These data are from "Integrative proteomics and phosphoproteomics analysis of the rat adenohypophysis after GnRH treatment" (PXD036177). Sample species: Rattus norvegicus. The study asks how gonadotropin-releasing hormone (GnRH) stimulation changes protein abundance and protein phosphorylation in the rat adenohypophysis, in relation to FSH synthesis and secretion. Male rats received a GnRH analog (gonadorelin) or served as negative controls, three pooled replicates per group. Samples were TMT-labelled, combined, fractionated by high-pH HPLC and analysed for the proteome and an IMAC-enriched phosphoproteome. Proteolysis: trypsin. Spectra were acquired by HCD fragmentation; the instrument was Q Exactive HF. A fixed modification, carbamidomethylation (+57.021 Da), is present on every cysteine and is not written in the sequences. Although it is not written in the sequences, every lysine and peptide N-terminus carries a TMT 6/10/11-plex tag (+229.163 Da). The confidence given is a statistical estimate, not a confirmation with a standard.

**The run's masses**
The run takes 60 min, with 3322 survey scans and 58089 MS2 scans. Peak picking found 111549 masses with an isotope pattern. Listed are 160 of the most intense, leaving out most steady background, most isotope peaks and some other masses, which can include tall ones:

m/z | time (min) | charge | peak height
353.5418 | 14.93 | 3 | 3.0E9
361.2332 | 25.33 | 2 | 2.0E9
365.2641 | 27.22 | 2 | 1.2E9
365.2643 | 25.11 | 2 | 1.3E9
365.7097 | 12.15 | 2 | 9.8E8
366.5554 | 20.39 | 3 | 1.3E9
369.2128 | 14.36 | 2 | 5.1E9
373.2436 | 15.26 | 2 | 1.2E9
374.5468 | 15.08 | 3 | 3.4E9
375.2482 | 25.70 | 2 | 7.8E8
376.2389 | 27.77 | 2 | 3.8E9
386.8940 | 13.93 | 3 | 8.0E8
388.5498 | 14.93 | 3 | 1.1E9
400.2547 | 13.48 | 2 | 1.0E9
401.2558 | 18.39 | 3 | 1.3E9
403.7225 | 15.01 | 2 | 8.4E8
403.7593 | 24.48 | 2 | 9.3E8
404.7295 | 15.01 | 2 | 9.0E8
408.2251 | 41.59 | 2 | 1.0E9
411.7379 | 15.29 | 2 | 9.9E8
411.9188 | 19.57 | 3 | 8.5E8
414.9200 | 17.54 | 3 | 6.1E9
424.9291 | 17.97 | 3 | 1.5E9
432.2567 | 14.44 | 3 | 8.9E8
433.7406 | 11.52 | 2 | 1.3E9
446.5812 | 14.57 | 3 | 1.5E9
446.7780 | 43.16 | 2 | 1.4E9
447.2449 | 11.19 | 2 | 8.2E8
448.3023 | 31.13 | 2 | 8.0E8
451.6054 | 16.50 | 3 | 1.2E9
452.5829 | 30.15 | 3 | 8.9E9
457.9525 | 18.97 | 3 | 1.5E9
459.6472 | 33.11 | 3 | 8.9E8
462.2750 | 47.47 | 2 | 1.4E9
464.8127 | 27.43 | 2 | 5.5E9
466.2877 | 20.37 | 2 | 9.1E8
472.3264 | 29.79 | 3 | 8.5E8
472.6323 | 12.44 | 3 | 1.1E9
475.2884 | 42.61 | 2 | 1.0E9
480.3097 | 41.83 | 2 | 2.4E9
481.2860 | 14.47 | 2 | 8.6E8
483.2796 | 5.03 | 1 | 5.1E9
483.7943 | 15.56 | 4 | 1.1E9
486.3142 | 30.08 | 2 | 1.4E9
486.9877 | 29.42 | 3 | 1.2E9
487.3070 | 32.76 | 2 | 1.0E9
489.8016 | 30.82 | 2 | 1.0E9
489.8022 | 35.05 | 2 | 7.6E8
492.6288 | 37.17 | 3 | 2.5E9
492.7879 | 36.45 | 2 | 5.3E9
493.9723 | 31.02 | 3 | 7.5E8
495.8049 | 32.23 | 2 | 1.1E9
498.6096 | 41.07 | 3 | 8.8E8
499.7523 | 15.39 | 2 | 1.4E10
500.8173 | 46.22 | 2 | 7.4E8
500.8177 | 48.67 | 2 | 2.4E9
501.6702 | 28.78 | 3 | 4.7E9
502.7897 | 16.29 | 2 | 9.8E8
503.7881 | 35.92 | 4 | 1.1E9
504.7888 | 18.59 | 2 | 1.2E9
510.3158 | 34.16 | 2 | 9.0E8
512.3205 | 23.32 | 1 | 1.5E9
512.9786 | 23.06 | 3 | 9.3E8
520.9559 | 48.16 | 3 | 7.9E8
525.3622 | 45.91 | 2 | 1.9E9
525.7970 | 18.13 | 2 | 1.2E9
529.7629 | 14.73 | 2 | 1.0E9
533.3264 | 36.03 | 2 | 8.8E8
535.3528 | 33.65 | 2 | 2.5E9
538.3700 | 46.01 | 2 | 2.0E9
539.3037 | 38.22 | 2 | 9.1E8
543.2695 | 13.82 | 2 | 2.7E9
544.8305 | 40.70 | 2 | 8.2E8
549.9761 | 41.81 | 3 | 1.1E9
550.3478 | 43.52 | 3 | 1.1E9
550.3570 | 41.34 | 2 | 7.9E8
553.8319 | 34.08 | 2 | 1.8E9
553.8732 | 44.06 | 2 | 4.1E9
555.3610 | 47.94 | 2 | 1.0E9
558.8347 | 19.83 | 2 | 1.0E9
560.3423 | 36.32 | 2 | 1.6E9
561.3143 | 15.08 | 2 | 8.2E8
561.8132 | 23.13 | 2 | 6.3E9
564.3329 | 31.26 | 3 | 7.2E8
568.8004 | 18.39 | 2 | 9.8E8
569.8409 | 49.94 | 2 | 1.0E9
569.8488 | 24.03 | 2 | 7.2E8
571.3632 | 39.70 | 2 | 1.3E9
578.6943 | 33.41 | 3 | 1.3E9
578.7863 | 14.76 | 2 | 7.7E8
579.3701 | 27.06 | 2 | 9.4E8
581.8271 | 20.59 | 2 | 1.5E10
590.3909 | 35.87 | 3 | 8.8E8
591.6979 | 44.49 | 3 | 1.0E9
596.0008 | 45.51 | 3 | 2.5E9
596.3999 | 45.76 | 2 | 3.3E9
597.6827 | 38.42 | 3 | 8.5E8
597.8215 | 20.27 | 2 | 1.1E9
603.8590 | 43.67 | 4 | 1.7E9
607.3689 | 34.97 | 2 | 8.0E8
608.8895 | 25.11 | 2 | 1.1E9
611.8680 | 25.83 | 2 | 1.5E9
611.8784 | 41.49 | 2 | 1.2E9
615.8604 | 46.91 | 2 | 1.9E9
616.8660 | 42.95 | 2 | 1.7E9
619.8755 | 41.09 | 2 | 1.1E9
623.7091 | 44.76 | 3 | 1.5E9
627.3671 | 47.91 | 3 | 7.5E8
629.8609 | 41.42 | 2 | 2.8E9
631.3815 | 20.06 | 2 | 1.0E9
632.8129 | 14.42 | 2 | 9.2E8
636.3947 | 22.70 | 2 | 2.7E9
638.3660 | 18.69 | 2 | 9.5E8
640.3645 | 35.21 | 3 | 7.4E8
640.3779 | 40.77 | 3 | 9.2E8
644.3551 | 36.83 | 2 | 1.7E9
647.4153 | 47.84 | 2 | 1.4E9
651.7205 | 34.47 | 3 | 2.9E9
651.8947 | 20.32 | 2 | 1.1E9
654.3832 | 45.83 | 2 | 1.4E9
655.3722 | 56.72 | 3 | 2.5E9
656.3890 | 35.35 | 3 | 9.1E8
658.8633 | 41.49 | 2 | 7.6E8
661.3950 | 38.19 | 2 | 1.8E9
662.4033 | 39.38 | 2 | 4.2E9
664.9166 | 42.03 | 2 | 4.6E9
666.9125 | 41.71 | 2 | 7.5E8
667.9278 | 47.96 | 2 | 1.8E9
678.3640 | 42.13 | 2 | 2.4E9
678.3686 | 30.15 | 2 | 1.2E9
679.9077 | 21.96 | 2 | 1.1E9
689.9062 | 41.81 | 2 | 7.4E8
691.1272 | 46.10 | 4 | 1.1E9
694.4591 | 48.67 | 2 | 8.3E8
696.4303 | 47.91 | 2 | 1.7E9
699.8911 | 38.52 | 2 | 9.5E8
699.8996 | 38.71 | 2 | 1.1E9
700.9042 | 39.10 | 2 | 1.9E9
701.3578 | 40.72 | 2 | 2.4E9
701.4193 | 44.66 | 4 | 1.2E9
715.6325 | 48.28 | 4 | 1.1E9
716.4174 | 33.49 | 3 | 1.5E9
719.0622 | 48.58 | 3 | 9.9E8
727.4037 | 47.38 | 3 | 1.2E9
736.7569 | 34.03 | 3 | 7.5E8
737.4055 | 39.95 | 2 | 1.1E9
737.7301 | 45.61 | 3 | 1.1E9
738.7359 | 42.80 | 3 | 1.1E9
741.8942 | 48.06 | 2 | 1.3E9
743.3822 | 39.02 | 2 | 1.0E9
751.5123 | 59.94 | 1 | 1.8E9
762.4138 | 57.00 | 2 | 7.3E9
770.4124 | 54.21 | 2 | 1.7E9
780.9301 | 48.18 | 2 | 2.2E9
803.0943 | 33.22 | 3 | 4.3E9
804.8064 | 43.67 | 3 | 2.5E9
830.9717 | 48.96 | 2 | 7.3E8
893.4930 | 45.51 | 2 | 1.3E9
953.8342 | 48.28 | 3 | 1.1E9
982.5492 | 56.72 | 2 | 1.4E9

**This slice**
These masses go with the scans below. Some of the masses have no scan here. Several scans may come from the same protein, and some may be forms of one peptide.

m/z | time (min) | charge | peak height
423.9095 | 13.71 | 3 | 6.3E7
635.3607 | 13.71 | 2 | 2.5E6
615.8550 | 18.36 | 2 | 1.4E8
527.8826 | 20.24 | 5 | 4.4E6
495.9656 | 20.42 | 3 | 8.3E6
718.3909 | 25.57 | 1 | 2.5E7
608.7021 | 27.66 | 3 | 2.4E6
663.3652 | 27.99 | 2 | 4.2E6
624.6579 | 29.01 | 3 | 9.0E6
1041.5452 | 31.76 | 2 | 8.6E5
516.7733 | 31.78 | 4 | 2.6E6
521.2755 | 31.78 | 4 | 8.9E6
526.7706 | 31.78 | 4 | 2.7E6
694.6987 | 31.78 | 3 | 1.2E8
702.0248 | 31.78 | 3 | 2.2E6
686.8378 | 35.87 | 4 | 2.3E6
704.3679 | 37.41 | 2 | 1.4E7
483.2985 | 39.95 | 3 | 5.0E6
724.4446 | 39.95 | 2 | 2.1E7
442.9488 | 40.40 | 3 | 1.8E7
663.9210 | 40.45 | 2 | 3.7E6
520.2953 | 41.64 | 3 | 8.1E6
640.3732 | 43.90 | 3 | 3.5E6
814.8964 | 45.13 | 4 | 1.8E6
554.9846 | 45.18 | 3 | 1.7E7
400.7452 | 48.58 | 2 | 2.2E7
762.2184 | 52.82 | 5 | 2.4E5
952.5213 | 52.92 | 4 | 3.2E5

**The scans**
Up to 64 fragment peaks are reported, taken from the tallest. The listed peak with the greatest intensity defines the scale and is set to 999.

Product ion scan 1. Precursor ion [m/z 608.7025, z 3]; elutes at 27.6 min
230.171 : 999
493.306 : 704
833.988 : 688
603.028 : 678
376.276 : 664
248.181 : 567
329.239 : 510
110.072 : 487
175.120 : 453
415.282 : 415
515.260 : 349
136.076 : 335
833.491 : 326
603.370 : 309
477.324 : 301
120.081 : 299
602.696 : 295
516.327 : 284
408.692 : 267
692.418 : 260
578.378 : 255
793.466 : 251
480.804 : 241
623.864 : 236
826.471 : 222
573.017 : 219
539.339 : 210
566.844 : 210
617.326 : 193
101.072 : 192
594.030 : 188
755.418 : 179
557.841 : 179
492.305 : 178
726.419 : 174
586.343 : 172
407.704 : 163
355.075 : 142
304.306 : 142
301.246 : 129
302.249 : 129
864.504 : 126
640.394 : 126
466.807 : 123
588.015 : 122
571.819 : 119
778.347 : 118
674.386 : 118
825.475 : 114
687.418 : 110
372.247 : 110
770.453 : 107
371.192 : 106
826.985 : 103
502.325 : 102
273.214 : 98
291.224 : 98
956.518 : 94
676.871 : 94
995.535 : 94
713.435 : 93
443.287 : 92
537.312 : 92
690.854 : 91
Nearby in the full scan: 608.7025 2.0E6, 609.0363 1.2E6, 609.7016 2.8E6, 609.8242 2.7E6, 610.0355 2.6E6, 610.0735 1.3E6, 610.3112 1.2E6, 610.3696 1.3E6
Peptide: KLEMATNTTK (0.99)
Peaks accounted for: intact tag at 230.171, parent-NH3+++ at 603.028, y1 at 376.276, b3++ at 415.282, y2 at 477.324, parent-H2O+++ at 602.696, b5++ at 516.327, y4 at 692.418, y3 at 578.378, y5 at 793.466, b4++ at 480.804, b7++ at 623.864, b6++ at 566.844, b6-H2O++ at 557.841, y6 at 864.504, b8++ at 674.386, y7 at 995.535

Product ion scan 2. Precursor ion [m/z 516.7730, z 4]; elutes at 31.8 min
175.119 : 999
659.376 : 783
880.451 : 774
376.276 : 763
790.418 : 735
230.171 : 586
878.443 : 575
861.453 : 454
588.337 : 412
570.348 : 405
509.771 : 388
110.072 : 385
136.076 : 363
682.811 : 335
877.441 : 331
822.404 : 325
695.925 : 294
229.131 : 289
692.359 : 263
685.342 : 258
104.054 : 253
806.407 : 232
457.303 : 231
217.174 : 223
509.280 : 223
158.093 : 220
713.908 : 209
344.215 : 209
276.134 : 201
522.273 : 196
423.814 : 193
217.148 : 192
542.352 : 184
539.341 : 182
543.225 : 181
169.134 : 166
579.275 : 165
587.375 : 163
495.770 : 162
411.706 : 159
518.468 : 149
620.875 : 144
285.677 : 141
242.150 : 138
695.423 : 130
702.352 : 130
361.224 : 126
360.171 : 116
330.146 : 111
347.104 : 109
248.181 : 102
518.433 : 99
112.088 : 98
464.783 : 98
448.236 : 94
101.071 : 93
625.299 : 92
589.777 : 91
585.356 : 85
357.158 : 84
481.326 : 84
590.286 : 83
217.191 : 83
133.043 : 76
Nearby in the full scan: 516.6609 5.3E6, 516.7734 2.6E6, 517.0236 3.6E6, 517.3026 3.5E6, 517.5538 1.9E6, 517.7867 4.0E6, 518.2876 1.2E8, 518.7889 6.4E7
Peptide: YEYHPVCADLQT(-h2o)K (0.90)
Peaks accounted for: y1 at 376.276, intact tag at 230.171, y3-NH3 at 570.348, b6++ at 509.771, Imm-H at 110.072, Imm-Y at 136.076, b9++ at 682.811, b4 at 822.404, b3 at 685.342, b2 at 522.273, int(PVCAD) at 543.225, y3 at 587.375, b4++ at 411.706, y3-NH3++ at 285.677, int(CAD) at 347.104, Imm-Q at 101.071, b8++ at 625.299, b7++ at 589.777, int(PVC) at 357.158, Imm-C(cam) at 133.043

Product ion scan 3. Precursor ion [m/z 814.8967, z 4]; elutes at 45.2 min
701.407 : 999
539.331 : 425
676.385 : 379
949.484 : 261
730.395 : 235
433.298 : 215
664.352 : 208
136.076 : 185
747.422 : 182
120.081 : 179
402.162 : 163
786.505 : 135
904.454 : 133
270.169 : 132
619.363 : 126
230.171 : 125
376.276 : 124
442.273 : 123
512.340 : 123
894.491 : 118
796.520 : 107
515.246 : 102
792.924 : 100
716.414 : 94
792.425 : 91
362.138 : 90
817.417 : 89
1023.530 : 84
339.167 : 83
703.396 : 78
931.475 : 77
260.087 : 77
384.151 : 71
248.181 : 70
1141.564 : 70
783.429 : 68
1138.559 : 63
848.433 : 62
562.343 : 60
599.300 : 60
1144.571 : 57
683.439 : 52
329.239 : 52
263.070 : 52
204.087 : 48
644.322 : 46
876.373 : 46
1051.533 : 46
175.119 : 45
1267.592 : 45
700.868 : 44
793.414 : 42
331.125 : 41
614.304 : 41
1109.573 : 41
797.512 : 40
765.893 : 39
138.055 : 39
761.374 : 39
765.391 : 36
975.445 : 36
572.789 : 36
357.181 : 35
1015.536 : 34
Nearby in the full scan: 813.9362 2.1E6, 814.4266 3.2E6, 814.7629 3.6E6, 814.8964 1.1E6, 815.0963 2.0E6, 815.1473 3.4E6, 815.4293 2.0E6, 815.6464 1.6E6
Peptide: unknown

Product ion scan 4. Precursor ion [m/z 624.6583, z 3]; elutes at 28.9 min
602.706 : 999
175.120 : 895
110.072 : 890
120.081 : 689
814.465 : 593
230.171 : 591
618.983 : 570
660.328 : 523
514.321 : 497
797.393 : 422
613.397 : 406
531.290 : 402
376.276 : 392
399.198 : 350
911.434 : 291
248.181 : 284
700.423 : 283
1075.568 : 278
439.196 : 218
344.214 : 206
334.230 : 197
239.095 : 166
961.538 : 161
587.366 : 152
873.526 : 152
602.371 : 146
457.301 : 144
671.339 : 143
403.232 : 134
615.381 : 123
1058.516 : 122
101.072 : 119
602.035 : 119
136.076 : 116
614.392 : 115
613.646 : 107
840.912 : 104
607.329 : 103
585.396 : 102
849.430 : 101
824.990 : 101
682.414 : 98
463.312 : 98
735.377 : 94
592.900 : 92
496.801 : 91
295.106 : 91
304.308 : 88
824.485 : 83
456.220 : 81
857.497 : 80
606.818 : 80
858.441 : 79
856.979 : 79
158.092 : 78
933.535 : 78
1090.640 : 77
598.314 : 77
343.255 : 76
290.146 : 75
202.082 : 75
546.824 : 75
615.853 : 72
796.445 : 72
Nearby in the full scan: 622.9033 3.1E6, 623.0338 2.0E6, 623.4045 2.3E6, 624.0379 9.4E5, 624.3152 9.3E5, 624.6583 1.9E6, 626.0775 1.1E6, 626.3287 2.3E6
Peptide: NIGVSNFNHEQLDR (0.99)
Peaks accounted for: y1 at 175.120, Imm-H at 110.072, Imm-F at 120.081, b6 at 814.465, intact tag at 230.171, parent-NH3+++ at 618.983, y5 at 660.328, b3 at 514.321, y6 at 797.393, b4 at 613.397, y4 at 531.290, y6++ at 399.198, y7 at 911.434, b5 at 700.423, b8 at 1075.568, b1 at 344.214, b7 at 961.538, b2 at 457.301, b10++ at 671.339, y3 at 403.232, y8 at 1058.516, Imm-Q at 101.072, b13-NH3++ at 840.912, a4 at 585.396, b13++ at 849.430, b5-H2O at 682.414, b11++ at 735.377, y7++ at 456.220, b9++ at 606.818, y1-NH3 at 158.092, a7 at 933.535, b9-NH3++ at 598.314, y2 at 290.146, int(SN) at 202.082, b6-H2O at 796.445

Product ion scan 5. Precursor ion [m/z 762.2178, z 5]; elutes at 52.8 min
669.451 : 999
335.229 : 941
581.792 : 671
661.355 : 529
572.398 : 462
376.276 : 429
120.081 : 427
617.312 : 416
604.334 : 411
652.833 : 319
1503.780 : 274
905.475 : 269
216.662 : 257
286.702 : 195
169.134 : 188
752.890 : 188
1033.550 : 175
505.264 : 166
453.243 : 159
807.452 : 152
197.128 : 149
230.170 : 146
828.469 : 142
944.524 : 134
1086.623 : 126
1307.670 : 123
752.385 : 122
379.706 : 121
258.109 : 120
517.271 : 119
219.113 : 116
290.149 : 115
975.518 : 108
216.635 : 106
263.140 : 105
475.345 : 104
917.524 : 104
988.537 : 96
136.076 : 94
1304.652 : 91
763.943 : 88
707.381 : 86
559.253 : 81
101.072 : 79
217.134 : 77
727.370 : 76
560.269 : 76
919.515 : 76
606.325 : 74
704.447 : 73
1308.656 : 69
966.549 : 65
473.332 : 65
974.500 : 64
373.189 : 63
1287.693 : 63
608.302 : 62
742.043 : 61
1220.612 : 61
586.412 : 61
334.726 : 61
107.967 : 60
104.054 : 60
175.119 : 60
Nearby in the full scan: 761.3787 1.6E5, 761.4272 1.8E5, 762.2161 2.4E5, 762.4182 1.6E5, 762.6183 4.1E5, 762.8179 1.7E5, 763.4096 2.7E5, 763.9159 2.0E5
Peptide: GSMVGPFQEAAFALPVSGMDKPVFTDPPVK (0.90)
Peaks accounted for: y4 at 669.451, y4++ at 335.229, b5 at 661.355, y3 at 572.398, y1 at 376.276, Imm-F at 120.081, b4 at 604.334, b25-NH3++ at 1503.780, b7 at 905.475, y3++ at 286.702, int(PV-CO) at 169.134, b3 at 505.264, int(PV) at 197.128, intact tag at 230.170, int(QE) at 258.109, int(AF) at 219.113, int(AAF) at 290.149, y2 at 475.345, b11 at 1304.652, Imm-Q at 101.072, int(PVFTD) at 560.269, int(PFQ) at 373.189, Imm-M at 104.054

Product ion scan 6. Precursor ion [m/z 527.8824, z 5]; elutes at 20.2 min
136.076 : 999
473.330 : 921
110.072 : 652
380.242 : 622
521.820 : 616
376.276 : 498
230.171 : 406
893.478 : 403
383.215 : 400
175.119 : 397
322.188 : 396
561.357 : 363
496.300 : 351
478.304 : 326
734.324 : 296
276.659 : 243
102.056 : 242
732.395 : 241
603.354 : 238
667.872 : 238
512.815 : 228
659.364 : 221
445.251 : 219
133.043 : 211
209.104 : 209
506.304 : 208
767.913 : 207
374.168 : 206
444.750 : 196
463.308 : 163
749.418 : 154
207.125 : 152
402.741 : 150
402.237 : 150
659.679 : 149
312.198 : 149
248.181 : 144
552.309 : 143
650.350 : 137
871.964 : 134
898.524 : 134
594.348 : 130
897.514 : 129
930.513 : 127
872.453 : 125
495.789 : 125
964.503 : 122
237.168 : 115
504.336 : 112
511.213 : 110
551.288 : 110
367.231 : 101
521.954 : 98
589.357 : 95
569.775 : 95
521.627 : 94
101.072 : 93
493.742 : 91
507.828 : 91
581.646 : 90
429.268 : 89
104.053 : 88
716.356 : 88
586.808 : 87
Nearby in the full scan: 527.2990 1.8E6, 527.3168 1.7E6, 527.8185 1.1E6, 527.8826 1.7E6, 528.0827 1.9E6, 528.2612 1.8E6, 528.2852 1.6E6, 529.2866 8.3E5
Peptide: GDKPVSYEEAHAPHYIAHR (0.99)
Peaks accounted for: Imm-Y at 136.076, Imm-H at 110.072, b3++ at 380.242, b6++ at 521.820, intact tag at 230.171, y7 at 893.478, y3 at 383.215, y1 at 175.119, int(IAH) at 322.188, y4 at 496.300, b5++ at 478.304, Imm-E at 102.056, b9++ at 732.395, b7++ at 603.354, b8++ at 667.872, b6-H2O++ at 512.815, y5 at 659.364, int(AH) at 209.104, b10++ at 767.913, b14+++ at 659.679, b12++ at 871.964, b7-H2O++ at 594.348, y8 at 964.503, y9++ at 551.288, b12+++ at 581.646, y10++ at 586.808

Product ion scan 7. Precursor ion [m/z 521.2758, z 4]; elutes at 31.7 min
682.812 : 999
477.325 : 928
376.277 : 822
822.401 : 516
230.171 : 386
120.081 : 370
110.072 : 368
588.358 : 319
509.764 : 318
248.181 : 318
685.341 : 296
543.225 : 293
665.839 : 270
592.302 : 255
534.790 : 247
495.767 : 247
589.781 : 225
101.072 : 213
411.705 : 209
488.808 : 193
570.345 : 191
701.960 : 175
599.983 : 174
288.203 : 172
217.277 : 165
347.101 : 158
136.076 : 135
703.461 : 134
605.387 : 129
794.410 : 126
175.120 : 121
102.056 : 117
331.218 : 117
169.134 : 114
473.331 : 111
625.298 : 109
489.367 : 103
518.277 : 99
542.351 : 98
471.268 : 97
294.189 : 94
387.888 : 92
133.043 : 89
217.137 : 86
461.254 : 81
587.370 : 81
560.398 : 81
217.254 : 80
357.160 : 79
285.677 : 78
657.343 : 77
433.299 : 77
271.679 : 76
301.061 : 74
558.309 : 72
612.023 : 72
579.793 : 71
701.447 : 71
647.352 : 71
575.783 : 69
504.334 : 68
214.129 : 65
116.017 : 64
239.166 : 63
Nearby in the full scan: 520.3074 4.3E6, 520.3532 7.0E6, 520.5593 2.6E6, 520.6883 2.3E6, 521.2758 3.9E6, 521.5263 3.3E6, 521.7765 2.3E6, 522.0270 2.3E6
Relative to scan 2, this peptide measures about 18.01 Da heavier. Shared peaks include scan 2's b3, b4, b4++, b6++, b7++, b8++, b9++ and y1. Shifted by that mass: that scan's y3 to 605.387.
Peptide: YEYHPVCADLQTK (0.99)
Peaks accounted for: b9++ at 682.812, y2 at 477.325, y1 at 376.277, b4 at 822.401, intact tag at 230.171, Imm-H at 110.072, y3-NH3 at 588.358, b6++ at 509.764, b3 at 685.341, int(PVCAD) at 543.225, b7++ at 589.781, Imm-Q at 101.072, b4++ at 411.705, int(CAD) at 347.101, Imm-Y at 136.076, y3 at 605.387, a4 at 794.410, Imm-E at 102.056, b8++ at 625.298, y3-H2O++ at 294.189, Imm-C(cam) at 133.043, y3-H2O at 587.370, int(PVC) at 357.160, a3 at 657.343, y4-NH3 at 701.447, y2++ at 239.166

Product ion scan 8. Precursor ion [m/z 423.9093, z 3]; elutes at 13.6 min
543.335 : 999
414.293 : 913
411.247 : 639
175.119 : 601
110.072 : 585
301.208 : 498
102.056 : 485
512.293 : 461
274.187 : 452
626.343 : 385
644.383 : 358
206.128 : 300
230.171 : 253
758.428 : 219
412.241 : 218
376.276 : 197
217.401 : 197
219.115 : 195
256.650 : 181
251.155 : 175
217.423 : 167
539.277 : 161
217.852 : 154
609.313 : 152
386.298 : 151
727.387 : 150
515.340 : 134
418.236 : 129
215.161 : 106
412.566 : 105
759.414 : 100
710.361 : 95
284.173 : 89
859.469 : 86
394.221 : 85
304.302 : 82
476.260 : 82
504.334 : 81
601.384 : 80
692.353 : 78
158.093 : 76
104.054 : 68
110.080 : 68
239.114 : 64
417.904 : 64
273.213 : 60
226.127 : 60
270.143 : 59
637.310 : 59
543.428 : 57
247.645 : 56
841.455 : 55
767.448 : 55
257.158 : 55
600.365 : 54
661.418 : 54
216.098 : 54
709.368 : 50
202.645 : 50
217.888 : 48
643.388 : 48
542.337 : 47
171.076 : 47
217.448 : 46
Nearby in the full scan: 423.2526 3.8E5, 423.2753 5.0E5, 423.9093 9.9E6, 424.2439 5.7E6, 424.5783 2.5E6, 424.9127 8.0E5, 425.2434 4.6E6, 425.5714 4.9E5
Peptide: ALETNTHVR (0.99)
Peaks accounted for: b3 at 543.335, b2 at 414.293, y3 at 411.247, y1 at 175.119, Imm-H at 110.072, b1 at 301.208, Imm-E at 102.056, y4 at 512.293, y2 at 274.187, y5 at 626.343, b4 at 644.383, y3++ at 206.128, intact tag at 230.171, b5 at 758.428, y4++ at 256.650, y5-NH3 at 609.313, a2 at 386.298, y6 at 727.387, a3 at 515.340, parent-NH3+++ at 418.236, y6-NH3 at 710.361, b6 at 859.469, y3-NH3 at 394.221, y1-NH3 at 158.093, int(TH) at 239.114, parent-H2O+++ at 417.904, a1 at 273.213, y4-H2O++ at 247.645, y2-NH3 at 257.158, int(TN) at 216.098

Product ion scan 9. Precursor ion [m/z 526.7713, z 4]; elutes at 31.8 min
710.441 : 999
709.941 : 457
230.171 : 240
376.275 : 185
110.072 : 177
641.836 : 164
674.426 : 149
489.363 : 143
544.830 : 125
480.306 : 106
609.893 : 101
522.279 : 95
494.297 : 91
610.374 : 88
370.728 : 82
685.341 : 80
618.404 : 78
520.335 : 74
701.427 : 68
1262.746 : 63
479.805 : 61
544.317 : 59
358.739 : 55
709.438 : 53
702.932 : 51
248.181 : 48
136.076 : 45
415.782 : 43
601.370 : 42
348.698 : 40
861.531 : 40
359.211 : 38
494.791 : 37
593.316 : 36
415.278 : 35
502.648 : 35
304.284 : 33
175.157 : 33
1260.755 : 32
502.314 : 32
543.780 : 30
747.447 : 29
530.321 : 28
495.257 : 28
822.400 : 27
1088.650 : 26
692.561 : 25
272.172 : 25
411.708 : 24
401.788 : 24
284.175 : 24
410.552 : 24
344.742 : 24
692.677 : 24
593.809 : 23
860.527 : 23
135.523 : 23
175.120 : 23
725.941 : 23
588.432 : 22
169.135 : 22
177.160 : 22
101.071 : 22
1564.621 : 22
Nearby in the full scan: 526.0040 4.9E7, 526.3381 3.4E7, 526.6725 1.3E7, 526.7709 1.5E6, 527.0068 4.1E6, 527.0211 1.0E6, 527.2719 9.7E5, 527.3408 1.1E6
Relative to scan 7, this peptide measures about 21.98 Da heavier. The peaks in common include that scan's b3, b4, b4++ and y1.
Peptide: YEYHPVCADLQTK plus a sodium ion in place of a proton (+21.982 Da), site not determined (0.90)
Peaks accounted for: intact tag at 230.171, y1 at 376.275, Imm-H at 110.072, y9++ at 641.836, b2 at 522.279, b3 at 685.341, y4-NH3 at 701.427, Imm-Y at 136.076, y8++ at 593.316, y7++ at 543.780, b4 at 822.400, b4++ at 411.708, Imm-Q at 101.071

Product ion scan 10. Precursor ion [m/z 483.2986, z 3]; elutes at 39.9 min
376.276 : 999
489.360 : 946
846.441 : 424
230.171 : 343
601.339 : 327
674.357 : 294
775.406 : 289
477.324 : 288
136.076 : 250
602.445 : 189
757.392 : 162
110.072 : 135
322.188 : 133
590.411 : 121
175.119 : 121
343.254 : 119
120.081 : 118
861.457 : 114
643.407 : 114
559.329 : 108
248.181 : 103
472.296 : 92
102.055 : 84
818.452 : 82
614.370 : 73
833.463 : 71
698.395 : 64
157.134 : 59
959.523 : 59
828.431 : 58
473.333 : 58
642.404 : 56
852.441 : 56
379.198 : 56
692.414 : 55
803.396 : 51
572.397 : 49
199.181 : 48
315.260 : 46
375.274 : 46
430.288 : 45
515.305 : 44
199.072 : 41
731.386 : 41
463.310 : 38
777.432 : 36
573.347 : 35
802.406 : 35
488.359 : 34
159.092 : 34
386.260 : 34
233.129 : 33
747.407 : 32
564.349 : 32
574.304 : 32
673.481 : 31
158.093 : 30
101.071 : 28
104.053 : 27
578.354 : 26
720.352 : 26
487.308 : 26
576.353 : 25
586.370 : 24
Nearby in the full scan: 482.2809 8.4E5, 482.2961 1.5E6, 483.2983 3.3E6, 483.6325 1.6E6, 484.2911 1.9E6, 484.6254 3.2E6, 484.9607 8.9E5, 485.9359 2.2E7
Peptide: ISEDTAILK (0.99)
Peaks accounted for: y1 at 376.276, y2 at 489.360, b6 at 846.441, intact tag at 230.171, b4 at 674.357, b5 at 775.406, y3 at 602.445, b5-H2O at 757.392, b1 at 343.254, b3 at 559.329, Imm-E at 102.055, b7 at 959.523, b6-H2O at 828.431, a1 at 315.260, b2 at 430.288, a5 at 747.407, y4 at 673.481

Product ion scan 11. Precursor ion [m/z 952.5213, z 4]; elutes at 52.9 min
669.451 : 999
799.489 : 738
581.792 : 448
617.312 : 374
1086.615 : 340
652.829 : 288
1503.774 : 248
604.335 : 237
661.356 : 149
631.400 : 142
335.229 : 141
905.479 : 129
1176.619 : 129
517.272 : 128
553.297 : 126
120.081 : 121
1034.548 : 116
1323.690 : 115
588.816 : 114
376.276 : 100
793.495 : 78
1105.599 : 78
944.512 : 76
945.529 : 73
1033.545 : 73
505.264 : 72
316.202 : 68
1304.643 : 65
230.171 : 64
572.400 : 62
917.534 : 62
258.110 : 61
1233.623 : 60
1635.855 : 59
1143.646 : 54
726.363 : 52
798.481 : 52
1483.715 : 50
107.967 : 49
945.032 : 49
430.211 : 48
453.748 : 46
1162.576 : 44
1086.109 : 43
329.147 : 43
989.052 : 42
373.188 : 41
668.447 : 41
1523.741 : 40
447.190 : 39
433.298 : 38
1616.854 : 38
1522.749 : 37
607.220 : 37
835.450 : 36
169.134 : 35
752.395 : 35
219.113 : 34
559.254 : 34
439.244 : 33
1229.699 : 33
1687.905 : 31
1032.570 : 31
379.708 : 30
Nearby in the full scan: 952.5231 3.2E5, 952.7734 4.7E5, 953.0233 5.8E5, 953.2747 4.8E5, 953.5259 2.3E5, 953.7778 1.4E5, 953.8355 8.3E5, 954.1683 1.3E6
Same neutral mass as scan 5, at another charge and at about the same time. Shared peaks include that scan's b4, b5, b7, b11, y1, y3, y4 and y4++.
Peptide: GSMVGPFQEAAFALPVSGMDKPVFTDPPVK (0.99)
Peaks accounted for: y4 at 669.451, y16++ at 1086.615, b25-NH3++ at 1503.774, b4 at 604.335, b5 at 661.356, y4++ at 335.229, b7 at 905.479, Imm-F at 120.081, y1 at 376.276, y10++ at 793.495, y13++ 13C at 945.529, b8 at 1033.545, b3 at 505.264, b11 at 1304.643, intact tag at 230.171, y3 at 572.400, int(QE) at 258.110, b10 at 1233.623, b14 at 1635.855, y13++ at 945.032, int(GPFQ) at 430.211, b9 at 1162.576, int(QEA) at 329.147, int(PFQ) at 373.188, b13 13C at 1523.741, b13 at 1522.749, int(AF) at 219.113

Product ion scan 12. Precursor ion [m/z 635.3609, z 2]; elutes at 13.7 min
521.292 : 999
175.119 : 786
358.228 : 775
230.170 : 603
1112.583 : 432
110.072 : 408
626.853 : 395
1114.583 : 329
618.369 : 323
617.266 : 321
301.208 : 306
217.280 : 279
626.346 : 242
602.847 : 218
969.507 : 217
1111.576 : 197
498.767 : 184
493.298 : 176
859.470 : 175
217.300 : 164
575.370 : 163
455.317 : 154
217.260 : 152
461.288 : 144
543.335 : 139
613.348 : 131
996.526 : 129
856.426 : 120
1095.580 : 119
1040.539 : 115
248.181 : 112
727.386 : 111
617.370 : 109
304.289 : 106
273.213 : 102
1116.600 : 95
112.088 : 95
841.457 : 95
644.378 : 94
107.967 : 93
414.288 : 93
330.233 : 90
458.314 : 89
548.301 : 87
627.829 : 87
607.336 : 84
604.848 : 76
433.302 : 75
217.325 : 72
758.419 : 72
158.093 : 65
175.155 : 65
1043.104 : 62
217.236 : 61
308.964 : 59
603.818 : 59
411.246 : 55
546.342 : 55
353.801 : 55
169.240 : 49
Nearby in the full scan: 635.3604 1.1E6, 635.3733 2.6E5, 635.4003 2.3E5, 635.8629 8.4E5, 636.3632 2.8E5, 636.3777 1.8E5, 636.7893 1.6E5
Same neutral mass as scan 8, in a different charge state and at about the same time. The peaks in common include that scan's b3, b4, b5, b6, y1, y3, y5 and y6.
Peptide: ALETNTHVR (0.99)
Peaks accounted for: y1 at 175.119, intact tag at 230.170, Imm-H at 110.072, parent-NH3++ at 626.853, b1 at 301.208, y5 at 626.346, y8 at 969.507, b7++ at 498.767, b6 at 859.470, b3 at 543.335, b7 at 996.526, y7 at 856.426, b8 at 1095.580, y6 at 727.386, a1 at 273.213, Imm-R-NH3 at 112.088, b6-H2O at 841.457, b4 at 644.378, b2 at 414.288, b8++ at 548.301, b5 at 758.419, y1-NH3 at 158.093, y3 at 411.246

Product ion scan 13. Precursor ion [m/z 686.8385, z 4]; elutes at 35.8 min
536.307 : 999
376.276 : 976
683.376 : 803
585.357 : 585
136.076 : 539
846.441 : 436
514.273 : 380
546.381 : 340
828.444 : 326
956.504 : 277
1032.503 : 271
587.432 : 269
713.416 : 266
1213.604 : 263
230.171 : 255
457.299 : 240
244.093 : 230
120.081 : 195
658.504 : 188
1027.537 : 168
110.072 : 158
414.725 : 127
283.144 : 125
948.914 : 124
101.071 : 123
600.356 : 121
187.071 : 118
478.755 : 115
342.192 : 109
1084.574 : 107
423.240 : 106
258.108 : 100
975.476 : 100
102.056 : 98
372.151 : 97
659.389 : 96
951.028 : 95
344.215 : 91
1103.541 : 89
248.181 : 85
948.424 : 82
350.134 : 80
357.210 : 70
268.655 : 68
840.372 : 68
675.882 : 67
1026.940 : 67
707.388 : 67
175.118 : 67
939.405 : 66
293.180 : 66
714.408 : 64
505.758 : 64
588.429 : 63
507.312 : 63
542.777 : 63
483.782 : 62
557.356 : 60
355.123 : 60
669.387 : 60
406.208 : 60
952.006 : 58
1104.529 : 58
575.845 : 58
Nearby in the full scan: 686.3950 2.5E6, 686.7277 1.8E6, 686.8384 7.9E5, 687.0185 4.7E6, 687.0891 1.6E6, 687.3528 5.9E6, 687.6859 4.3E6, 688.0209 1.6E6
Peptide: HFDCAYLYHNESEVGM(ox)GIK (0.60)
Peaks accounted for: y1 at 376.276, Imm-Y at 136.076, y3 at 546.381, intact tag at 230.171, Imm-F at 120.081, Imm-H at 110.072, Imm-E at 102.056, b13++ at 948.424, b11++ at 840.372, b13-H2O++ at 939.405

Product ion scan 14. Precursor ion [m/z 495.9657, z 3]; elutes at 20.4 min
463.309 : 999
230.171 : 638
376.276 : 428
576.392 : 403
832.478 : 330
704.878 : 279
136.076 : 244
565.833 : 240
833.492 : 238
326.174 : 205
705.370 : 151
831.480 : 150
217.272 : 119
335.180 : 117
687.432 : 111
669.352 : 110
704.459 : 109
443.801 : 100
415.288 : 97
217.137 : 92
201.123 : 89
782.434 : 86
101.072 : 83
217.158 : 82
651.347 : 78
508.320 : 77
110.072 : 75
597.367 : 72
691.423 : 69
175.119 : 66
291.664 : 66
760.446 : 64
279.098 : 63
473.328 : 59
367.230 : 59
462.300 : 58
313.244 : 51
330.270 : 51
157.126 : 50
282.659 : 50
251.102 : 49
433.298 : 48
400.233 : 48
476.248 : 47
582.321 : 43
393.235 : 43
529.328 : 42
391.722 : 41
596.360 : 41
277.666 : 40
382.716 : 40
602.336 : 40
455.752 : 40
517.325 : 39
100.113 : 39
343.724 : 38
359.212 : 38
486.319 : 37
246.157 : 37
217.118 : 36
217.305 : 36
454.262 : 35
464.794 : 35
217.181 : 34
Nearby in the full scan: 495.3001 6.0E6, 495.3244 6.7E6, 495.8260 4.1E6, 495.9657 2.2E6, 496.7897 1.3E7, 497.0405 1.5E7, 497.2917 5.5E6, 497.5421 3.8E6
Peptide: HSQSLQLSK (0.99)
Peaks accounted for: y2 at 463.309, intact tag at 230.171, y1 at 376.276, y3 at 576.392, b4-H2O++ at 326.174, b4++ at 335.180, b4 at 669.352, int(SL) at 201.123, b5 at 782.434, Imm-Q at 101.072, b4-H2O at 651.347, Imm-H at 110.072, b3++ at 291.664, b1 at 367.230, b3-H2O++ at 282.659, b3 at 582.321, b5++ at 391.722, b5-H2O++ at 382.716, b6++ at 455.752, y4-H2O++ at 343.724, b2 at 454.262

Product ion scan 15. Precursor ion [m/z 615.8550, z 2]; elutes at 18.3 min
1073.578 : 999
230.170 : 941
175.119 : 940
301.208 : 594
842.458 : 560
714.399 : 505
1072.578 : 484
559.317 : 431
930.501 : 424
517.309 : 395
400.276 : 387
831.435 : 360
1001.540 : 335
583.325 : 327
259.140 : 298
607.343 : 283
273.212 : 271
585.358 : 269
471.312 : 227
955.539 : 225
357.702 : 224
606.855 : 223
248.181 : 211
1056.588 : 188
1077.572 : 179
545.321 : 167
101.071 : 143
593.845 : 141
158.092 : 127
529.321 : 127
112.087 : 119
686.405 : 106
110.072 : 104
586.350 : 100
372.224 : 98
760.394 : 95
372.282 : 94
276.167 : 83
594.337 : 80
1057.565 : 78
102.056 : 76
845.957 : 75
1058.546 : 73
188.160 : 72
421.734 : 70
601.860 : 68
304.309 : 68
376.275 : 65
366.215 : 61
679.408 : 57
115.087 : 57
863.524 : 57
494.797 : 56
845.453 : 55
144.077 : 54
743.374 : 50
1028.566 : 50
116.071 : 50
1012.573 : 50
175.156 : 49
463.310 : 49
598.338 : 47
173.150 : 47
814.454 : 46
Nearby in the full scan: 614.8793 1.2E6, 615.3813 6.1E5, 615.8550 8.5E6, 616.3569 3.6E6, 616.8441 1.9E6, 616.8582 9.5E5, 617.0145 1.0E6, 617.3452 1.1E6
Peptide: AVANEQLTR (0.99)
Peaks accounted for: intact tag at 230.170, y1 at 175.119, b1 at 301.208, b6 at 842.458, b5 at 714.399, y8 at 930.501, y4 at 517.309, b2 at 400.276, y7 at 831.435, y2-NH3 at 259.140, parent-NH3++ at 607.343, a1 at 273.212, b4 at 585.358, b3 at 471.312, b7 at 955.539, parent-H2O++ at 606.855, b8 at 1056.588, Imm-Q at 101.071, y1-NH3 at 158.092, Imm-R-NH3 at 112.087, a5 at 686.405, y3-NH3 at 372.224, y6 at 760.394, a2 at 372.282, y2 at 276.167, Imm-E at 102.056, y6-NH3 at 743.374

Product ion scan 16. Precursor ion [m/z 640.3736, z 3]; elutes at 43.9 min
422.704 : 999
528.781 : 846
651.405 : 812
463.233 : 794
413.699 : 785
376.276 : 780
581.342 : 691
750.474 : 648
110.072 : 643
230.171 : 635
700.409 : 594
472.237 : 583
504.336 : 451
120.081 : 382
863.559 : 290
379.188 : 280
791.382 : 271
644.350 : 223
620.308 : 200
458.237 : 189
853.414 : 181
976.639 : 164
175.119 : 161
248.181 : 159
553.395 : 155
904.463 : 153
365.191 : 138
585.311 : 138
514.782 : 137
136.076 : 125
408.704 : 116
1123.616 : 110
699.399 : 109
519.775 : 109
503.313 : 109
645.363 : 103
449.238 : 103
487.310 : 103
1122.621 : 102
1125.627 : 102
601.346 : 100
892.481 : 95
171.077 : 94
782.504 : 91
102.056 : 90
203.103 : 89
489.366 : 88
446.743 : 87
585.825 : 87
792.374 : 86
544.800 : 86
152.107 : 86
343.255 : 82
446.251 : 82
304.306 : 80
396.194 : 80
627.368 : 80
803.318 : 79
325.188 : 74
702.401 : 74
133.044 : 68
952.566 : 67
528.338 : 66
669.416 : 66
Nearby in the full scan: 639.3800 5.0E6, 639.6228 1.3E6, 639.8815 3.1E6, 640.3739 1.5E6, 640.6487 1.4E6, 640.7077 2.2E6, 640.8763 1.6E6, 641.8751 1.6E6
Peptide: TDSSHSVLIVFQK (0.99)
Peaks accounted for: b6++ at 422.704, b8++ at 528.781, y3 at 651.405, b7-H2O++ at 463.233, b6-H2O++ at 413.699, y1 at 376.276, y4 at 750.474, Imm-H at 110.072, intact tag at 230.171, b7++ at 472.237, y2 at 504.336, Imm-F at 120.081, y5 at 863.559, b5++ at 379.188, b4 at 620.308, y6 at 976.639, b8-H2O++ at 519.775, y2-NH3 at 487.310, b2 at 446.251

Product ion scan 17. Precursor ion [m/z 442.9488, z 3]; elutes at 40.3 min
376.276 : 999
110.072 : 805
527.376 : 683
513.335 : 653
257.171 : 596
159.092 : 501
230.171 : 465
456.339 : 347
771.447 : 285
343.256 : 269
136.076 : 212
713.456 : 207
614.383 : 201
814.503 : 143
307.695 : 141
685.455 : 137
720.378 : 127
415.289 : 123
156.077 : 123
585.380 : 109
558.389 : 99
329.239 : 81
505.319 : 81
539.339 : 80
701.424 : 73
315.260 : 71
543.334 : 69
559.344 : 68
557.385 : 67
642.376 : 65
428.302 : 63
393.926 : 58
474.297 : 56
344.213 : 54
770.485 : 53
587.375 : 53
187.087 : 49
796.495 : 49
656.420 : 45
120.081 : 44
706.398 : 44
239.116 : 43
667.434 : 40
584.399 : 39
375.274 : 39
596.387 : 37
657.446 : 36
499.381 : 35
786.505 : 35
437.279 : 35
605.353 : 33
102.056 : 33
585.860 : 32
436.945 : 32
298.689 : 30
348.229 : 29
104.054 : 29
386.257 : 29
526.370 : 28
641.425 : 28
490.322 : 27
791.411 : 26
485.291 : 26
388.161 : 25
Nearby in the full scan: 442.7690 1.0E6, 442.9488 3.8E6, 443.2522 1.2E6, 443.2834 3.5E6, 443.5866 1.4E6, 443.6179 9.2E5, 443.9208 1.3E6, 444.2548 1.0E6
Peptide: LLAWTHK (0.98)
Peaks accounted for: y1 at 376.276, Imm-H at 110.072, b3 at 527.376, y2 at 513.335, y2++ at 257.171, Imm-W at 159.092, intact tag at 230.171, b2 at 456.339, b1 at 343.256, b4 at 713.456, y3 at 614.383, b5 at 814.503, y3++ at 307.695, a1 at 315.260, b5-H2O at 796.495, int(TH) at 239.116, a3 at 499.381, a5 at 786.505, parent-H2O+++ 13C at 437.279, parent-H2O+++ at 436.945, y3-H2O++ at 298.689

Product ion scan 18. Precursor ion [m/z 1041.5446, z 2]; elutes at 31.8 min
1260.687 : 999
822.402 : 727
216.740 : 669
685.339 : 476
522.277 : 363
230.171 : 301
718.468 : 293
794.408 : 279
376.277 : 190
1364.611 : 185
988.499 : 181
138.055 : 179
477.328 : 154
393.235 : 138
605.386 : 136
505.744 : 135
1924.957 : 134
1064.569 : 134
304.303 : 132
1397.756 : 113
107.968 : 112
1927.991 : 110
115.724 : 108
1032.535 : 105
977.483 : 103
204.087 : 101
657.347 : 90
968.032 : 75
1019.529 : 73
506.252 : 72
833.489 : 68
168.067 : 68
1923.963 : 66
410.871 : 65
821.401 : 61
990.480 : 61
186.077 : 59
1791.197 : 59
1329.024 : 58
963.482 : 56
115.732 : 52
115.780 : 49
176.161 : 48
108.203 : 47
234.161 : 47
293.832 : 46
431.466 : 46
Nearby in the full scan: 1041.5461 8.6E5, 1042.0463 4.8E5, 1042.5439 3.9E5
The same neutral mass as scan 7, in a different charge state and at about the same time. Shared peaks include scan 7's b3, b4, y1, y2 and y3.
Peptide: YEYHPVCADLQTK (0.99)
Peaks accounted for: y9 at 1260.687, b4 at 822.402, b3 at 685.339, b2 at 522.277, intact tag at 230.171, y4 at 718.468, a4 at 794.408, y1 at 376.277, b9 at 1364.611, y2 at 477.328, b1 at 393.235, y3 at 605.386, y7 at 1064.569, y10 at 1397.756, parent-H2O++ at 1032.535, a3 at 657.347, y5 at 833.489

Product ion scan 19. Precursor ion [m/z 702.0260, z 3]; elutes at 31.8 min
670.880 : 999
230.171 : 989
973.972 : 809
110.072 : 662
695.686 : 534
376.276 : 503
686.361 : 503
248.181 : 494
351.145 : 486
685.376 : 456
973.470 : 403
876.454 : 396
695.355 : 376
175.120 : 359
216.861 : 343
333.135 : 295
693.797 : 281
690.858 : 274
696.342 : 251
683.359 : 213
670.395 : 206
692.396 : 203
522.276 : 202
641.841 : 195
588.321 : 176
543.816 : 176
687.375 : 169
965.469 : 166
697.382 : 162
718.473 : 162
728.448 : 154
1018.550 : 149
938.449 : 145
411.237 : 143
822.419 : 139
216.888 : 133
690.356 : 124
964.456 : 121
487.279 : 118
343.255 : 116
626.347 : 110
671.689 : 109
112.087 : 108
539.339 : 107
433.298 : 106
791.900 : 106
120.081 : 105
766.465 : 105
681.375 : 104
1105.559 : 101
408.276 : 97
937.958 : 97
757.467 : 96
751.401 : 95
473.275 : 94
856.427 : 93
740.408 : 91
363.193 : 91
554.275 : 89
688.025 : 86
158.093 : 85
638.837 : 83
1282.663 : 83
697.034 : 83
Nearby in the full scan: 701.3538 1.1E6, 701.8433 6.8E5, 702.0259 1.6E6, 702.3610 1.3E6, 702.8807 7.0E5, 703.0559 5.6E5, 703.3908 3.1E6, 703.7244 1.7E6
Peptide: not identified

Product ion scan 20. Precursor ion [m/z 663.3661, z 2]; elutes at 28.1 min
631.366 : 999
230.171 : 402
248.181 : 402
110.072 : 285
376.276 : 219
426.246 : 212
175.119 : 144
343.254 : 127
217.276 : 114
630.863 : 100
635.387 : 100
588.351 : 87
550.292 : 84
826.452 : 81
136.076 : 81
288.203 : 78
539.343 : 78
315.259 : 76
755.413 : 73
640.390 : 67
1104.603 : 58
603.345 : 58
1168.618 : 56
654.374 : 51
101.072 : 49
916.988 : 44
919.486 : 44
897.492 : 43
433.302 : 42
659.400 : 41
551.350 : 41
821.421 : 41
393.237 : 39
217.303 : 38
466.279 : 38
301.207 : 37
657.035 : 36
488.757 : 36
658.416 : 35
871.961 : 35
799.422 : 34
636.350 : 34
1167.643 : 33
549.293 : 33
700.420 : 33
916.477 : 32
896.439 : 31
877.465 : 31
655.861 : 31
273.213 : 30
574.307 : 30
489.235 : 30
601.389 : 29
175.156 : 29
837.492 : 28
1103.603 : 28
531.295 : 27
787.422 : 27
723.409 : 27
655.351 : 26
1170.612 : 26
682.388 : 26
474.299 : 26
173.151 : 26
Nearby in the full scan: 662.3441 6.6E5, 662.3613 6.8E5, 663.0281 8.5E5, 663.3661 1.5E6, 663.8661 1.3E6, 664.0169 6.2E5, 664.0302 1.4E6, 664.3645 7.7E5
Peptide: IMEAM(ox)EK (0.55)
Peaks accounted for: parent-CH4SO++ at 631.366, intact tag at 230.171, y1 at 376.276, b1 at 343.254, a1 at 315.259, b3 at 603.345, parent-H2O++ at 654.374, y6-CH4SO at 919.486, y4-CH4SO at 659.400, b5 at 821.421, y4 at 723.409, b2 at 474.299

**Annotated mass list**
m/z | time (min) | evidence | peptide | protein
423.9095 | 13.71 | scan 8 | ALETNTHVR | Tmod2
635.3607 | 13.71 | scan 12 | ALETNTHVR | Tmod2
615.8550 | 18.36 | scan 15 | AVANEQLTR | Chchd3
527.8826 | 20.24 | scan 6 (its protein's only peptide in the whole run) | GDKPVSYEEAHAPHYIAHR | Mrps24 (rests on one peptide)
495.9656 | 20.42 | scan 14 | HSQSLQLSK | KIAA0319 like (A0A8I6APE1)
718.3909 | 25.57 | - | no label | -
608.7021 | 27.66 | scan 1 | KLEMATNTTK | Swap70
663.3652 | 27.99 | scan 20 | IMEAM(ox)EK (uncertain) | Pin4, if the peptide is right
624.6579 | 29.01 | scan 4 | NIGVSNFNHEQLDR | Akr1e2
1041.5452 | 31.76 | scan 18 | YEYHPVCADLQTK | Chchd3
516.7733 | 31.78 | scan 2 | YEYHPVCADLQT(-h2o)K | Chchd3
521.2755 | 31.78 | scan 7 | YEYHPVCADLQTK | Chchd3
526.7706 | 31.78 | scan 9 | YEYHPVCADLQTK with a sodium ion in place of a proton (+21.982 Da) (unlocalised) | Chchd3
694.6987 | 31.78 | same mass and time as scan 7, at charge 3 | YEYHPVCADLQTK | Chchd3
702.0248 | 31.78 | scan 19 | no label | -
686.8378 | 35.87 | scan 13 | HFDCAYLYHNESEVGM(ox)GIK (uncertain) | Akr1e2, if the peptide is right
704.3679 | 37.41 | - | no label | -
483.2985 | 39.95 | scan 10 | ISEDTAILK | KIAA0319 like (A0A8I6APE1)
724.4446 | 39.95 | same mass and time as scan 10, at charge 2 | ISEDTAILK | KIAA0319 like (A0A8I6APE1)
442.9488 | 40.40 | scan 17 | LLAWTHK | Pdxk
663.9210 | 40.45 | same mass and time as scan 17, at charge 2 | LLAWTHK | Pdxk
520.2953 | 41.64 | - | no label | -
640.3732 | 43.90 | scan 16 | TDSSHSVLIVFQK | KIAA0319 like (A0A8I6APE1)
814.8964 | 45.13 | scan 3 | no label | -
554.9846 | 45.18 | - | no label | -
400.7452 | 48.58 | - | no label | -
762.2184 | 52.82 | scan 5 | GSMVGPFQEAAFALPVSGMDKPVFTDPPVK | Pin4
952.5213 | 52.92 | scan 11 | GSMVGPFQEAAFALPVSGMDKPVFTDPPVK | Pin4

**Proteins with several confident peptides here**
- Scans 2, 7, 9, 15 and 18: 2 peptides of Coiled-coil-helix-coiled-coil-helix domain containing 3 (Chchd3, A0A8I6AD55). These scans cover residues 96-104 and 182-194 of its 232 residues.
- Scans 10, 14 and 16: 3 peptides of KIAA0319 like (Kiaa0319l, A0A8I6APE1). These scans cover residues 198-210, 440-448 and 533-541 of its 1126 residues.